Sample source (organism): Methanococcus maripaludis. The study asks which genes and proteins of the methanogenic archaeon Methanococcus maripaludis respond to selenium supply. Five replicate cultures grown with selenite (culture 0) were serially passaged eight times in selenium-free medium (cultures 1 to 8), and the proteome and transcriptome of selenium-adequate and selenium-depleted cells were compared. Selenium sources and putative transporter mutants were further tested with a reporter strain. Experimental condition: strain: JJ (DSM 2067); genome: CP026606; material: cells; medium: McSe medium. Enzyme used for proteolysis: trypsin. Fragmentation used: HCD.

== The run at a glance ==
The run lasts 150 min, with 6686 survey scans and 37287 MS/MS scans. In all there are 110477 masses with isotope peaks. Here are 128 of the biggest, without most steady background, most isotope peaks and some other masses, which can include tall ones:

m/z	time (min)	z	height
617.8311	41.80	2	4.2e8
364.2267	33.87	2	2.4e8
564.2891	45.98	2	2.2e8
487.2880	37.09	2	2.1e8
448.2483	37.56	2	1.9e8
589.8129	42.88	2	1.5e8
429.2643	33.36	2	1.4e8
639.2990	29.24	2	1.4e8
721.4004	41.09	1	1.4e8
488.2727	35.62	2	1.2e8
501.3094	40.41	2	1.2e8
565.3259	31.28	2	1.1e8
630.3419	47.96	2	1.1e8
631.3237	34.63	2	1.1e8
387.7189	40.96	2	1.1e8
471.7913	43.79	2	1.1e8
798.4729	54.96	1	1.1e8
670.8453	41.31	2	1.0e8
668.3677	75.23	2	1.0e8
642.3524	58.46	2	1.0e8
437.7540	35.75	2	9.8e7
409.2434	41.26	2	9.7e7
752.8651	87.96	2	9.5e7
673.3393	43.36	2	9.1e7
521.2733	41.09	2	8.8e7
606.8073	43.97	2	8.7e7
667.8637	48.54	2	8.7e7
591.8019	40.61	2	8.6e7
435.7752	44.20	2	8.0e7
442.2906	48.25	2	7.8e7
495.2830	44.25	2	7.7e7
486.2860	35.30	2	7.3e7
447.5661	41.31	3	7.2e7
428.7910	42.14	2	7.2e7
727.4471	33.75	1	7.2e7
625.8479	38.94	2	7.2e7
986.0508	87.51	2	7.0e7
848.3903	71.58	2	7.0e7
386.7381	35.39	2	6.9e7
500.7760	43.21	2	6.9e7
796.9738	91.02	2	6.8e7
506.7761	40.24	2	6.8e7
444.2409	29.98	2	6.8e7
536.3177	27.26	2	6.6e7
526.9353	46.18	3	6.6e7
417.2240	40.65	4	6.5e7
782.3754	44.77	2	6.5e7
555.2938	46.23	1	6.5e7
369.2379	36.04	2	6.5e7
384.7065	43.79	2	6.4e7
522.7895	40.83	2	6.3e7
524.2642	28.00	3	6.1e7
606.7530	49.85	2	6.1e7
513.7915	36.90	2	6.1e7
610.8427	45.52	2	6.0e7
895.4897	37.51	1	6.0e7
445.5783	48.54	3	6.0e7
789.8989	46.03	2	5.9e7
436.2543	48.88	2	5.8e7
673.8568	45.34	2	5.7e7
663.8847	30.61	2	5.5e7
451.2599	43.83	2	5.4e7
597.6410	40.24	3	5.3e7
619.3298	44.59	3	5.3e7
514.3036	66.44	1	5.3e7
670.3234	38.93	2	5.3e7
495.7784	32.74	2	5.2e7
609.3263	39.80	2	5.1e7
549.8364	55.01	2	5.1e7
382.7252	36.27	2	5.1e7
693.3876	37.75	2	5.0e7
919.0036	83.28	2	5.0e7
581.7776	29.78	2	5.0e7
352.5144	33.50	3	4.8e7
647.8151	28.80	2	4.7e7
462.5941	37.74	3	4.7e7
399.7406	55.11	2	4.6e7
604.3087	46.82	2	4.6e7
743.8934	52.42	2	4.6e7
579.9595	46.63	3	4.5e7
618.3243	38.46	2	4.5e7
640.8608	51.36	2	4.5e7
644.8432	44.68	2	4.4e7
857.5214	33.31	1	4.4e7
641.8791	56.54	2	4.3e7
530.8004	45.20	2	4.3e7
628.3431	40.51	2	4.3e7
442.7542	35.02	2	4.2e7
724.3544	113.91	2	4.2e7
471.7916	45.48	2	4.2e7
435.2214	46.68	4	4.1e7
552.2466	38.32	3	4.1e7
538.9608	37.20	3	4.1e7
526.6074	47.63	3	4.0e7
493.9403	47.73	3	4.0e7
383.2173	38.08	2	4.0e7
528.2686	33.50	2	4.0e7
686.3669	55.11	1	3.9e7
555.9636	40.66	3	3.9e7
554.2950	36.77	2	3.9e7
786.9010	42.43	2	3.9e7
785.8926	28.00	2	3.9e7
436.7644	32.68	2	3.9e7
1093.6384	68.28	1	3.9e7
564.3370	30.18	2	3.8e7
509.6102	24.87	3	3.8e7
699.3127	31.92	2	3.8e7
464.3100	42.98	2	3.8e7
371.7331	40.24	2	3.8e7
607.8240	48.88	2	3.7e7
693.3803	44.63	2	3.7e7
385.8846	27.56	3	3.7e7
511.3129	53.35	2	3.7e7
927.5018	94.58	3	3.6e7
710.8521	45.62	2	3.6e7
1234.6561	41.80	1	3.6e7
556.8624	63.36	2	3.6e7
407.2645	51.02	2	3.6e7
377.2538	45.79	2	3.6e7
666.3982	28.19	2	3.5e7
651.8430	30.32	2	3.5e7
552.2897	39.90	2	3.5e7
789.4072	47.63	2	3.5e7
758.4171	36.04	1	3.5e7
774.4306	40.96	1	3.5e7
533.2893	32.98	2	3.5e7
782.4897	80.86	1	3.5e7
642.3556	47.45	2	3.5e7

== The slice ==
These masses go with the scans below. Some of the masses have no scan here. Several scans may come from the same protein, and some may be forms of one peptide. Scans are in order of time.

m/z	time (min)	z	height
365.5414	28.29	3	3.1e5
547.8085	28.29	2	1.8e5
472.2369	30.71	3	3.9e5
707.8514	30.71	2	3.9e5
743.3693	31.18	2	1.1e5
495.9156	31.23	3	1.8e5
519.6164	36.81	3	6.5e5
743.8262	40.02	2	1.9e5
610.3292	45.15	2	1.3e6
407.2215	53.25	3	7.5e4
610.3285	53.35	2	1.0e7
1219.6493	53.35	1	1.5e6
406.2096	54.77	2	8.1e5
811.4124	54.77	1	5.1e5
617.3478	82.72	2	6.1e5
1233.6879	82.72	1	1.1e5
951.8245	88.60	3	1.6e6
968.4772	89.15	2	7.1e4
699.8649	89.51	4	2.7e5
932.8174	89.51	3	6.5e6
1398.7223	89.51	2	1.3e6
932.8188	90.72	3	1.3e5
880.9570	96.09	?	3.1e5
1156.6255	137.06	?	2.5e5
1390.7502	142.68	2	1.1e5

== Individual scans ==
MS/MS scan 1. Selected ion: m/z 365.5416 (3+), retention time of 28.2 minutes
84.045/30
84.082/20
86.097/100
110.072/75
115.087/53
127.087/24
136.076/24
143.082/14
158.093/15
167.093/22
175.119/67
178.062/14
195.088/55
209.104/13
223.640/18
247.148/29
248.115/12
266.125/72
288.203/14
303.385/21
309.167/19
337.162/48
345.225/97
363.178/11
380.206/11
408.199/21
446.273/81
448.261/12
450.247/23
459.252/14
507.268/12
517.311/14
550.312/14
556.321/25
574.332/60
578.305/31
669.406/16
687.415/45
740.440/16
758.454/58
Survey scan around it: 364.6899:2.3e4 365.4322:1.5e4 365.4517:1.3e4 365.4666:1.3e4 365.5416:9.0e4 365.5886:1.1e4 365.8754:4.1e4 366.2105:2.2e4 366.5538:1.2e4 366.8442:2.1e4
Putative peptide: AAGHALGATGIR (very high)
Fragment matches: 175.119 is y1 +R | 288.203 is y2 +I | 345.225 is y3 +G | 446.273 is y4 +T | 223.640 is y4++ | 517.311 is y5 +A | 574.332 is y6 +G | 687.415 is y7 +L | 758.454 is y8 +A | 448.261 is y9++ +H | 143.082 is b2 +AA | 337.162 is b4 +GH | 408.199 is b5 +A | 578.305 is b7 +LG | 158.093 is y1-NH3 | 556.321 is y6-H2O | 669.406 is y7-H2O | 740.440 is y8-H2O | 115.087 is a2 | 309.167 is a4 | 380.206 is a5 | 550.312 is a7 | 167.093 is int GH-CO | 195.088 is int GH | 209.104 is int HA | 266.125 is int AGH | 86.097 is L/I immonium | 110.072 is H immonium

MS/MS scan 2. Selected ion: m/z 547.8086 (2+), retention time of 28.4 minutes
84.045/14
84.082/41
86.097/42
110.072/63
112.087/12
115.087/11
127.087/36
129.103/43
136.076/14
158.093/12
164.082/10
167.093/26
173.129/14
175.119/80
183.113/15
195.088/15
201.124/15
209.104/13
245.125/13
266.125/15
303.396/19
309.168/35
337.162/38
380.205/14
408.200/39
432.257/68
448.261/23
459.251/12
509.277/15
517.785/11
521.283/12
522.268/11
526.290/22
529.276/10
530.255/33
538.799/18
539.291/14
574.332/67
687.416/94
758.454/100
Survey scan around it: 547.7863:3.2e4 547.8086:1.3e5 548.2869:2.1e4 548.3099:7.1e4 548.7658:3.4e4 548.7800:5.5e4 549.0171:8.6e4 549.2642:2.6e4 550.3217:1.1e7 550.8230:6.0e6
The same neutral mass as scan 1, in a different charge state and at about the same time. Recurring here: scan 1's b4, b5, y1, y6, y7, y8 and y9++.
Putative peptide: AAGHALGATGIR (high)
Fragment matches: 175.119 is y1 +R | 574.332 is y6 | 687.416 is y7 +L | 758.454 is y8 +A | 448.261 is y9++ +H | 337.162 is b4 | 408.200 is b5 +A | 521.283 is b6 +L | 158.093 is y1-NH3 | 115.087 is a2 | 309.168 is a4 | 380.205 is a5 | 538.799 is parent-H2O++ | 539.291 is parent-NH3++ | 167.093 is int GH-CO | 195.088 is int GH | 209.104 is int HA | 266.125 is int AGH | 86.097 is L/I immonium | 110.072 is H immonium | 112.087 is R-NH3 immonium

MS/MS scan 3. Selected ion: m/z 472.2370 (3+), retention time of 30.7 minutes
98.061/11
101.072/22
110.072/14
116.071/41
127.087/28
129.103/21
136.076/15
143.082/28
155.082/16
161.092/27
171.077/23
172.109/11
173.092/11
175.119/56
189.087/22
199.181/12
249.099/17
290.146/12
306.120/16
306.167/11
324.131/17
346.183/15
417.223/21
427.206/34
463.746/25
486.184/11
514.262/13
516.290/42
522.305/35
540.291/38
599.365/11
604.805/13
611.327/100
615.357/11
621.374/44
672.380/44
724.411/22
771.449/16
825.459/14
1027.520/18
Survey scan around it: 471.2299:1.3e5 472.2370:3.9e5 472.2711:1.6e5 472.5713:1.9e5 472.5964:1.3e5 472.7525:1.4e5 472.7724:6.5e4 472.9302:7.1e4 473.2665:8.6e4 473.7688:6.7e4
Putative peptide: STQASDTIALHDR (very high)
Fragment matches: 175.119 is y1 +R | 290.146 is y2 +D | 427.206 is y3 +H | 540.291 is y4 +L | 611.327 is y5 +A | 306.167 is y5++ | 724.411 is y6 +I | 825.459 is y7 +T | 1027.520 is y9 +SD | 514.262 is y9++ | 189.087 is b2 +ST | 604.805 is y11-H2O++ | 171.077 is b2-H2O | 161.092 is a2 | 101.072 is Q immonium | 110.072 is H immonium

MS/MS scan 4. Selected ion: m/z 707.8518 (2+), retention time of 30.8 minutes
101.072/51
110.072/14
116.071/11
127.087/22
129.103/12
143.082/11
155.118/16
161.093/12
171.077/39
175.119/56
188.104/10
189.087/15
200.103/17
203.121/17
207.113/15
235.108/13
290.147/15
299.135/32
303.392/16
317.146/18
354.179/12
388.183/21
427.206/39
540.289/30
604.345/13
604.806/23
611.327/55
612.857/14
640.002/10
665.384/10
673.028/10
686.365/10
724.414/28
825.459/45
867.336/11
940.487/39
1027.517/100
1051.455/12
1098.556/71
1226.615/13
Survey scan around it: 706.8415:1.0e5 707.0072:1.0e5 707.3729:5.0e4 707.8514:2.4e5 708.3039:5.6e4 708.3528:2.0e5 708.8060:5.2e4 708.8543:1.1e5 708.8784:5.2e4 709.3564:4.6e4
The same neutral mass as scan 3, at another charge and at about the same time. Shared peaks include scan 3's y1, y2, y3, y4, y5, y6, y7 and y9.
Putative peptide: STQASDTIALHDR (very high)
Fragment matches: 175.119 is y1 +R | 290.147 is y2 +D | 427.206 is y3 +H | 540.289 is y4 +L | 611.327 is y5 +A | 724.414 is y6 +I | 825.459 is y7 +T | 940.487 is y8 +D | 1027.517 is y9 +S | 1098.556 is y10 +A | 1226.615 is y11 +Q | 189.087 is b2 +ST | 317.146 is b3 +Q | 388.183 is b4 +A | 604.806 is y11-H2O++ | 171.077 is b2-H2O | 299.135 is b3-H2O | 161.093 is a2 | 200.103 is int QA | 101.072 is Q immonium | 110.072 is H immonium

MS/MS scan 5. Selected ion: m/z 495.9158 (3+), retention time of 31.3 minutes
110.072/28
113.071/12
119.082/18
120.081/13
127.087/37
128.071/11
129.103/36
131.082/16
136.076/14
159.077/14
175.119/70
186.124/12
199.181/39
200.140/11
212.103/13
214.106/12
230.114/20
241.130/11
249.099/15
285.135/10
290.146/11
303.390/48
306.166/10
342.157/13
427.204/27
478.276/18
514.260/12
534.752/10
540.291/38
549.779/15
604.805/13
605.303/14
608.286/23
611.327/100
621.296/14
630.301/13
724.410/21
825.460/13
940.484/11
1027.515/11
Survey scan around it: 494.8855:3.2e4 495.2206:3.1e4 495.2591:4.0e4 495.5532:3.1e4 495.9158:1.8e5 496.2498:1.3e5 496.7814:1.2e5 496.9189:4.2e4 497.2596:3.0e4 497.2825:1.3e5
Against scan 3, the neutral mass is about 71.04 Da heavier. The peaks in common include that scan's y3, y4, y5, y5++, y6, y7, y9 and y9++.
Putative peptide: ASTQASDTIALHDR (very high)
Fragment matches: 175.119 is y1 +R | 290.146 is y2 +D | 427.204 is y3 +H | 214.106 is y3++ | 540.291 is y4 +L | 611.327 is y5 +A | 306.166 is y5++ | 724.410 is y6 +I | 825.460 is y7 +T | 940.484 is y8 +D | 1027.515 is y9 +S | 514.260 is y9++ | 549.779 is y10++ +A | 159.077 is b2 +AS | 604.805 is y11-H2O++ | 605.303 is y11-NH3++ | 131.082 is a2 | 212.103 is int TQ-H2O | 230.114 is int TQ | 110.072 is H immonium

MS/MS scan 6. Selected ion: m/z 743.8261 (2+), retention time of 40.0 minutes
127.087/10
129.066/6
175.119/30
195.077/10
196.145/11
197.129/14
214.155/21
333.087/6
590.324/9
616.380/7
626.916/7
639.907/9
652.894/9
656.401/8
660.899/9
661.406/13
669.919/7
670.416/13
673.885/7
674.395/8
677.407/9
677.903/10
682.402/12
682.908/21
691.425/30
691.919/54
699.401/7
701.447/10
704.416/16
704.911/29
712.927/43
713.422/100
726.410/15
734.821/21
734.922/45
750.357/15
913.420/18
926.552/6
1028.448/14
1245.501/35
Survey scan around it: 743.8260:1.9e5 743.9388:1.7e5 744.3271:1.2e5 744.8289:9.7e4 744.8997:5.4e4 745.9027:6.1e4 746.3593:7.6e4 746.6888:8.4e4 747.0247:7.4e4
Putative peptide: QIGC[+57.0215]DYC[+57.0215]TNSIR (very high)
Fragment matches: 175.119 is y1 +R | 590.324 is y5 | 750.357 is y6 +C[+57.0215] | 913.420 is y7 +Y | 1028.448 is y8 +D | 1245.501 is y10 +GC[+57.0215] | 214.155 is a2 | 734.821 is parent-H2O++ | 333.087 is int GC[+57.0215]D

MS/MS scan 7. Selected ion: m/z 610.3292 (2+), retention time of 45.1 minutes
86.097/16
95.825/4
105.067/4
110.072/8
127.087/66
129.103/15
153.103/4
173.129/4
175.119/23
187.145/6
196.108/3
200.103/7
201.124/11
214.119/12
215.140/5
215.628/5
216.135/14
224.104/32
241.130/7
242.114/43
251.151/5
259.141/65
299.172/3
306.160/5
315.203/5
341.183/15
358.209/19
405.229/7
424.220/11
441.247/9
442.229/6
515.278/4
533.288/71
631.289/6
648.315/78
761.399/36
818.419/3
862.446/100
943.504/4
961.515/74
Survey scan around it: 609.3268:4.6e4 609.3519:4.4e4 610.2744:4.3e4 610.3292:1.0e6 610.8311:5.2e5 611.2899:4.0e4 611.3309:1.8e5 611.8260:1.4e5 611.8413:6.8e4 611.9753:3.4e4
Putative peptide: SK[+43.0058]VTIDQVMR (high)
Fragment matches: 175.119 is y1 +R | 306.160 is y2 +M | 405.229 is y3 +V | 533.288 is y4 +Q | 648.315 is y5 +D | 761.399 is y6 +I | 862.446 is y7 +T | 961.515 is y8 +V | 259.141 is b2 +SK[+43.0058] | 358.209 is b3 +V | 515.278 is y4-H2O | 631.289 is y5-NH3 | 943.504 is y8-H2O | 241.130 is b2-H2O | 242.114 is b2-NH3 | 341.183 is b3-NH3 | 441.247 is b4-H2O | 442.229 is b4-NH3 | 173.129 is int VT-CO | 187.145 is int TI-CO | 201.124 is int VT | 215.140 is int TI | 86.097 is L/I immonium

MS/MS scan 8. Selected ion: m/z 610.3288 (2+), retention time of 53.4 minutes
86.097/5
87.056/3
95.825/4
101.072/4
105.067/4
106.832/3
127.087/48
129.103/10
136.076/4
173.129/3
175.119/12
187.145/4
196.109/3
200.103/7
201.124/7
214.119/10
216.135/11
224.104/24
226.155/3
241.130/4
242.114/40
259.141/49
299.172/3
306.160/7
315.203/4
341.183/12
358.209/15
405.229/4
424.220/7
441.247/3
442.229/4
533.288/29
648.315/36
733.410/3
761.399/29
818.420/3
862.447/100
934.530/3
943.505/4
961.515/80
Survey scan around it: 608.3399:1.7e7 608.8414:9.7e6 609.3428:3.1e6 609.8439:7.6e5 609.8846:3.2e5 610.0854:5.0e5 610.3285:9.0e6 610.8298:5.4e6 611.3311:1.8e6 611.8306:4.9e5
Same precursor as scan 7, but 8 min later. Shared peaks include that scan's y1, y2, y3, y4, y5, y6, y7 and y8.
Putative peptide: SK[+43.0058]VTIDQVMR (high)
Fragment matches: 175.119 is y1 +R | 306.160 is y2 +M | 405.229 is y3 +V | 533.288 is y4 +Q | 648.315 is y5 +D | 761.399 is y6 +I | 862.447 is y7 +T | 961.515 is y8 +V | 259.141 is b2 +SK[+43.0058] | 358.209 is b3 +V | 943.505 is y8-H2O | 241.130 is b2-H2O | 242.114 is b2-NH3 | 341.183 is b3-NH3 | 441.247 is b4-H2O | 442.229 is b4-NH3 | 173.129 is int VT-CO | 201.124 is int VT | 86.097 is L/I immonium | 101.072 is Q immonium

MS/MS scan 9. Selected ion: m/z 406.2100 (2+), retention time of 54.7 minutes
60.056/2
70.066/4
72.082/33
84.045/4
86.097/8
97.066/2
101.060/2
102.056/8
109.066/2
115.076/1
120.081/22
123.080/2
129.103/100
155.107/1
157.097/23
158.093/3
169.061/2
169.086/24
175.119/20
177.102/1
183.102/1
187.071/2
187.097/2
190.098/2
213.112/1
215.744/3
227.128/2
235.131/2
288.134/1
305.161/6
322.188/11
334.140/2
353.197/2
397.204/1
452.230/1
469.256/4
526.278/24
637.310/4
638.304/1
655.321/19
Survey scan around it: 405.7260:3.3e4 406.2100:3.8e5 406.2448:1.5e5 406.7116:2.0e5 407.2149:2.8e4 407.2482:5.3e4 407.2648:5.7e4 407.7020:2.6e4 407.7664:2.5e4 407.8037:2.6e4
Putative peptide: GVEGFFR (very high)
Fragment matches: 175.119 is y1 +R | 322.188 is y2 +F | 469.256 is y3 +F | 526.278 is y4 +G | 655.321 is y5 +E | 157.097 is b2 +GV | 158.093 is y1-NH3 | 305.161 is y2-NH3 | 452.230 is y3-NH3 | 129.103 is a2 | 397.204 is parent-H2O++ | 169.061 is int EG-H2O | 187.071 is int EG | 334.140 is int EGF | 72.082 is V immonium | 84.045 is E-H2O immonium | 102.056 is E immonium | 120.081 is F immonium

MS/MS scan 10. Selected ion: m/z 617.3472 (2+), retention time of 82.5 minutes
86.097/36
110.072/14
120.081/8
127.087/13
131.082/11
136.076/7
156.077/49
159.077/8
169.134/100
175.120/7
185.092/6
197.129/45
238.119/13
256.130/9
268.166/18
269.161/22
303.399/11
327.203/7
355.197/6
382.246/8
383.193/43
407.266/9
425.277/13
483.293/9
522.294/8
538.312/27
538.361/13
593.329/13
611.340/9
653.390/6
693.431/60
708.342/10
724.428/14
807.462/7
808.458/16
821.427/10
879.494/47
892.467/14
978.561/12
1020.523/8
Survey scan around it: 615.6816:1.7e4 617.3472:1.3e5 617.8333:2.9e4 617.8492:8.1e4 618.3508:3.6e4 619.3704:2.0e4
Putative peptide: ASPVADPLTLLH (very high)
Fragment matches: 156.077 is y1 +H | 269.161 is y2 +L | 382.246 is y3 +L | 483.293 is y4 +T | 693.431 is y6 +PL | 808.458 is y7 +D | 879.494 is y8 +A | 978.561 is y9 +V | 538.312 is y10++ +P | 159.077 is b2 +AS | 256.130 is b3 +P | 355.197 is b4 +V | 238.119 is b3-H2O | 131.082 is a2 | 327.203 is a4 | 169.134 is int PV-CO | 185.092 is int SP | 197.129 is int PV | 268.166 is int PVA | 383.193 is int PVAD | 425.277 is int PLTL | 538.361 is int PLTLL | 593.329 is int PVADPL | 86.097 is L/I immonium | 110.072 is H immonium

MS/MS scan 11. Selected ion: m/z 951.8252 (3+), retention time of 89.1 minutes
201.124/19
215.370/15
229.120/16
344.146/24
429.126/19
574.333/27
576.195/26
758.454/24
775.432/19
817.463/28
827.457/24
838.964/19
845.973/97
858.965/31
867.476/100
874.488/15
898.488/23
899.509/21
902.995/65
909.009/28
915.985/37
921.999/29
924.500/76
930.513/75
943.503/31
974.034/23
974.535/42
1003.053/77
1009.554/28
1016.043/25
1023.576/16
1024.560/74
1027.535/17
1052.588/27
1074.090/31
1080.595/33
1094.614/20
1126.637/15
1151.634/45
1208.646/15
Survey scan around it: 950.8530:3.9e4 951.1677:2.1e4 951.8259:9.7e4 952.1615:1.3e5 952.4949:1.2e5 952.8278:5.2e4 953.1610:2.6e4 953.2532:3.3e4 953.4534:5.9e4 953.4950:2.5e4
Putative peptide: IDDESFVTVNPSGGLK[+100.0160]AAGHALGATGIR (very low)
Fragment matches: 574.333 is y6 | 758.454 is y8 +AL | 1023.576 is y11 +AGH | 1094.614 is y12 +A | 775.432 is y16++ | 867.476 is y18++ +PS | 924.500 is y19++ +N | 974.034 is y20++ +V | 1024.560 is y21++ +T | 1074.090 is y22++ +V | 229.120 is b2 +ID | 344.146 is b3 +D | 858.965 is y18-NH3++ | 915.985 is y19-NH3++ | 1016.043 is y21-NH3++ | 201.124 is a2 | 974.535 is y20++ M+1

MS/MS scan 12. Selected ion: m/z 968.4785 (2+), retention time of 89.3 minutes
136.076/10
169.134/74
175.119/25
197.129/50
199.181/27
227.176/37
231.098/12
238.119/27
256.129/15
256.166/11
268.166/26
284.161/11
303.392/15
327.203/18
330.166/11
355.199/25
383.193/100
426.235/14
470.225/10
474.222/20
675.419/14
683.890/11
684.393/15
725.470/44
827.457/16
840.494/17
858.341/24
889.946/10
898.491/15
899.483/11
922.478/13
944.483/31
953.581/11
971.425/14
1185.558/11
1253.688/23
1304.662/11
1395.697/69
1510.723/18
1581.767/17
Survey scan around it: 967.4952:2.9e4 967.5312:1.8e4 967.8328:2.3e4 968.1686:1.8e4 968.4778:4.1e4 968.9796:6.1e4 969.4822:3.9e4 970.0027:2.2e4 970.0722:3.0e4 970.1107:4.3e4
Compared with scan 10, the neutral mass is about 702.26 Da heavier. Shared peaks include scan 10's b3 and b4. Moved by the same mass: scan 10's y1 to 858.341 (y8 here), y2 to 971.425 (y9 here), y4 to 1185.558 (y11 here), y6 to 1395.697 (y13 here), y7 to 1510.723 (y14 here).
Putative peptide: ASPVADPLTLLHC[+57.0215]SPVSDG (high)
Fragment matches: 474.222 is y5 | 858.341 is y8 +HC[+57.0215]S | 971.425 is y9 +L | 1185.558 is y11 +TL | 1395.697 is y13 +PL | 1510.723 is y14 +D | 1581.767 is y15 +A | 256.129 is b3 +ASP | 355.199 is b4 +V | 426.235 is b5 +A | 238.119 is b3-H2O | 327.203 is a4 | 268.166 is int PVA | 284.161 is int SPV | 383.193 is int PVAD | 675.419 is int PLTLLH

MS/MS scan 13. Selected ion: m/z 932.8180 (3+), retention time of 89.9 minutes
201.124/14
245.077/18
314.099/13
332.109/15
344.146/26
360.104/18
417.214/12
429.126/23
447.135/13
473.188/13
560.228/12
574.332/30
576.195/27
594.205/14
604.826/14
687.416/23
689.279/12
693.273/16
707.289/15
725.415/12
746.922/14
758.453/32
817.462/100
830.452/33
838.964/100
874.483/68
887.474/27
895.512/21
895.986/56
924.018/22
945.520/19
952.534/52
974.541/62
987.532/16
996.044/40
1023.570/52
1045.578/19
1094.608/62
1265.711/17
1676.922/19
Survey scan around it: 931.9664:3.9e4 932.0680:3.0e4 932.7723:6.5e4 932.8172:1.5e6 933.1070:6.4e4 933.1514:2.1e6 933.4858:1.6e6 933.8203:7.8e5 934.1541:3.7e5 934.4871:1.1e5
Against scan 1, this peptide measures about 1701.83 Da heavier. Recurring here: that scan's y6, y7 and y8.
Putative peptide: IDDESFVTVNPSGGLK[+43.0058]AAGHALGATGIR (high)
Fragment matches: 574.332 is y6 | 687.416 is y7 +L | 758.453 is y8 +A | 895.512 is y9 +H | 952.534 is y10 +G | 1023.570 is y11 +A | 1094.608 is y12 +A | 1265.711 is y13 +K[+43.0058] | 746.922 is y16++ +GGL | 1676.922 is y18 +PS | 838.964 is y18++ | 895.986 is y19++ +N | 945.520 is y20++ +V | 996.044 is y21++ +T | 1045.578 is y22++ +V | 344.146 is b3 +IDD | 473.188 is b4 +E | 707.289 is b6 +SF | 830.452 is y18-NH3++ | 887.474 is y19-NH3++ | 987.532 is y21-NH3++ | 689.279 is b6-H2O | 201.124 is a2 | 245.077 is int DE | 314.099 is int DES-H2O | 332.109 is int DES | 360.104 is int DDE | 447.135 is int DDES

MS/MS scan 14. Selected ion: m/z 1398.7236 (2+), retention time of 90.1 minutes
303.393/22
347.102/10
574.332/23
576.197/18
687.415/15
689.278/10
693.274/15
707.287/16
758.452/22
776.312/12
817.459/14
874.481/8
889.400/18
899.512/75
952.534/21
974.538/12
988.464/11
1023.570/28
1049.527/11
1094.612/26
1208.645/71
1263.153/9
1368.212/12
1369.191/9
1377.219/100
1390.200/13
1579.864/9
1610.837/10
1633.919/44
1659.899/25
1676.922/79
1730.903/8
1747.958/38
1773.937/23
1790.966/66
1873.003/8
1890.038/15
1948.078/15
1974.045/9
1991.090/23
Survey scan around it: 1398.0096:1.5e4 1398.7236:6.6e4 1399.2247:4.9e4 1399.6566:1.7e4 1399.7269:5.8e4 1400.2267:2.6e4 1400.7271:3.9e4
Putative peptide: IDDESFVTVNPSGGLK[+43.0058]AAGHALGATGIR (low)
Fragment matches: 574.332 is y6 | 687.415 is y7 +L | 758.452 is y8 +A | 952.534 is y10 +GH | 1023.570 is y11 +A | 1094.612 is y12 +A | 1579.864 is y17 | 1676.922 is y18 +P | 1790.966 is y19 +N | 1890.038 is y20 +V | 1991.090 is y21 +T | 707.287 is b6 | 1659.899 is y18-NH3 | 1773.937 is y19-NH3 | 1873.003 is y20-NH3 | 1974.045 is y21-NH3 | 689.278 is b6-H2O | 889.400 is b8-H2O | 988.464 is b9-H2O | 1390.200 is parent-NH3++

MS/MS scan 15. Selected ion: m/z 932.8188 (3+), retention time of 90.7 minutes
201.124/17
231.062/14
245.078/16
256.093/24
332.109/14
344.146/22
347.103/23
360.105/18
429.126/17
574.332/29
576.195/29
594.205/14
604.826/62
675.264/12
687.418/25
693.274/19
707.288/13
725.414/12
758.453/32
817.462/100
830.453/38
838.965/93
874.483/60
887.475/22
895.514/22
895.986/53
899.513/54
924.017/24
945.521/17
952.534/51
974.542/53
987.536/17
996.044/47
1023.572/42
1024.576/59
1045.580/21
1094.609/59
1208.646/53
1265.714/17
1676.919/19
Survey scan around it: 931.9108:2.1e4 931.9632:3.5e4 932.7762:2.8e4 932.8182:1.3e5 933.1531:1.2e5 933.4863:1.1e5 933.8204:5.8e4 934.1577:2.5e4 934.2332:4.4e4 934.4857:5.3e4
The same precursor as scan 13. Recurring here: scan 13's y12, y13, y18, y18++, y19++, y20++, y21++ and y22++.
Putative peptide: IDDESFVTVNPSGGLK[+43.0058]AAGHALGATGIR (moderate)
Fragment matches: 574.332 is y6 | 687.418 is y7 +L | 758.453 is y8 +A | 895.514 is y9 +H | 952.534 is y10 +G | 1023.572 is y11 +A | 1094.609 is y12 +A | 1265.714 is y13 +K[+43.0058] | 1676.919 is y18 | 838.965 is y18++ | 895.986 is y19++ +N | 945.521 is y20++ +V | 996.044 is y21++ +T | 1045.580 is y22++ +V | 344.146 is b3 +IDD | 707.288 is b6 +ESF | 830.453 is y18-NH3++ | 887.475 is y19-NH3++ | 987.536 is y21-NH3++ | 201.124 is a2 | 231.062 is int DD | 245.078 is int DE | 332.109 is int DES | 360.105 is int DDE

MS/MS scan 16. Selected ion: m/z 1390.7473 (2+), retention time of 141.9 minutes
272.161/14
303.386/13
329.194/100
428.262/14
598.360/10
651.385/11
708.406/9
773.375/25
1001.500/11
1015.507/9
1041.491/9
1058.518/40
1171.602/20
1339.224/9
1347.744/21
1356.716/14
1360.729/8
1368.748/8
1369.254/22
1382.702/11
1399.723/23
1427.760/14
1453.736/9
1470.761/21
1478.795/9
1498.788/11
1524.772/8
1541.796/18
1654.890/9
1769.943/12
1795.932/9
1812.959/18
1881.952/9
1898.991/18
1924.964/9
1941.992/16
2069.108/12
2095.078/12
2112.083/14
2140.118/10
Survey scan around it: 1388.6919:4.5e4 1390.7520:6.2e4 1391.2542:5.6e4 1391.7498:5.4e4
Putative peptide: unassigned

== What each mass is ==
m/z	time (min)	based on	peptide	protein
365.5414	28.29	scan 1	AAGHALGATGIR	Acetyl-CoA C-acetyltransferase (A0A2L1CCD4)
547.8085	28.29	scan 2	AAGHALGATGIR	Acetyl-CoA C-acetyltransferase (A0A2L1CCD4)
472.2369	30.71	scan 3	STQASDTIALHDR	Acetyl-CoA C-acetyltransferase (A0A2L1CCD4)
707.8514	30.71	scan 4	STQASDTIALHDR	Acetyl-CoA C-acetyltransferase (A0A2L1CCD4)
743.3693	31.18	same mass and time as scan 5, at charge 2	ASTQASDTIALHDR	Acetyl-CoA C-acetyltransferase (A0A2L1CCD4)
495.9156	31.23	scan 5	ASTQASDTIALHDR	Acetyl-CoA C-acetyltransferase (A0A2L1CCD4)
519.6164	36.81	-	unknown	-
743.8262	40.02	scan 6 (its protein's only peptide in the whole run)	QIGC[+57.0215]DYC[+57.0215]TNSIR	Methanogenesis marker radical SAM protein (A0A7J9NX04) (rests on one peptide)
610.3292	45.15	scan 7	SK[+43.0058]VTIDQVMR	Acetyl-CoA C-acetyltransferase (A0A2L1CCD4)
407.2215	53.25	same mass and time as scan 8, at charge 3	SK[+43.0058]VTIDQVMR	Acetyl-CoA C-acetyltransferase (A0A2L1CCD4)
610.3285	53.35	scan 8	SK[+43.0058]VTIDQVMR	Acetyl-CoA C-acetyltransferase (A0A2L1CCD4)
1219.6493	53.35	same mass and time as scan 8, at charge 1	SK[+43.0058]VTIDQVMR	Acetyl-CoA C-acetyltransferase (A0A2L1CCD4)
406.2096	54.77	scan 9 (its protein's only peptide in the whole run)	GVEGFFR	Uroporphyrinogen-III synthase (A0A8T4CNG8) (rests on one peptide)
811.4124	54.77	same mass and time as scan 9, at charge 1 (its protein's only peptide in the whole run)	GVEGFFR	Uroporphyrinogen-III synthase (A0A8T4CNG8) (rests on one peptide)
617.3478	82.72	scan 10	ASPVADPLTLLH	Acetyl-CoA C-acetyltransferase (A0A2L1CCD4)
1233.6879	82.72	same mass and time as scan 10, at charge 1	ASPVADPLTLLH	Acetyl-CoA C-acetyltransferase (A0A2L1CCD4)
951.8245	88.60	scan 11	IDDESFVTVNPSGGLK[+100.0160]AAGHALGATGIR (only a guess)	Acetyl-CoA C-acetyltransferase (A0A2L1CCD4), if the peptide is right
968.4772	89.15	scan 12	ASPVADPLTLLHC[+57.0215]SPVSDG	Acetyl-CoA C-acetyltransferase (A0A2L1CCD4)
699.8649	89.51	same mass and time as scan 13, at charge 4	IDDESFVTVNPSGGLK[+43.0058]AAGHALGATGIR	Acetyl-CoA C-acetyltransferase (A0A2L1CCD4)
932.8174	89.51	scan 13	IDDESFVTVNPSGGLK[+43.0058]AAGHALGATGIR	Acetyl-CoA C-acetyltransferase (A0A2L1CCD4)
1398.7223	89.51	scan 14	IDDESFVTVNPSGGLK[+43.0058]AAGHALGATGIR (only a guess)	Acetyl-CoA C-acetyltransferase (A0A2L1CCD4), if the peptide is right
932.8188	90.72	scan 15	IDDESFVTVNPSGGLK[+43.0058]AAGHALGATGIR (uncertain)	Acetyl-CoA C-acetyltransferase (A0A2L1CCD4), if the peptide is right
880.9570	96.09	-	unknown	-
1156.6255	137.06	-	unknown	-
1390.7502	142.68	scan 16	unknown	-

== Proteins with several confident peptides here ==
- Scans 1, 2, 3, 4, 5, 7, 8, 10, 12 and 13: 7 peptides of Acetyl-CoA C-acetyltransferase (H0S71_02745, A0A2L1CCD4). These scans cover residues 184-212, 238-251 and 317-344 of its 392 residues. Scans 11, 14 and 15 may belong here too.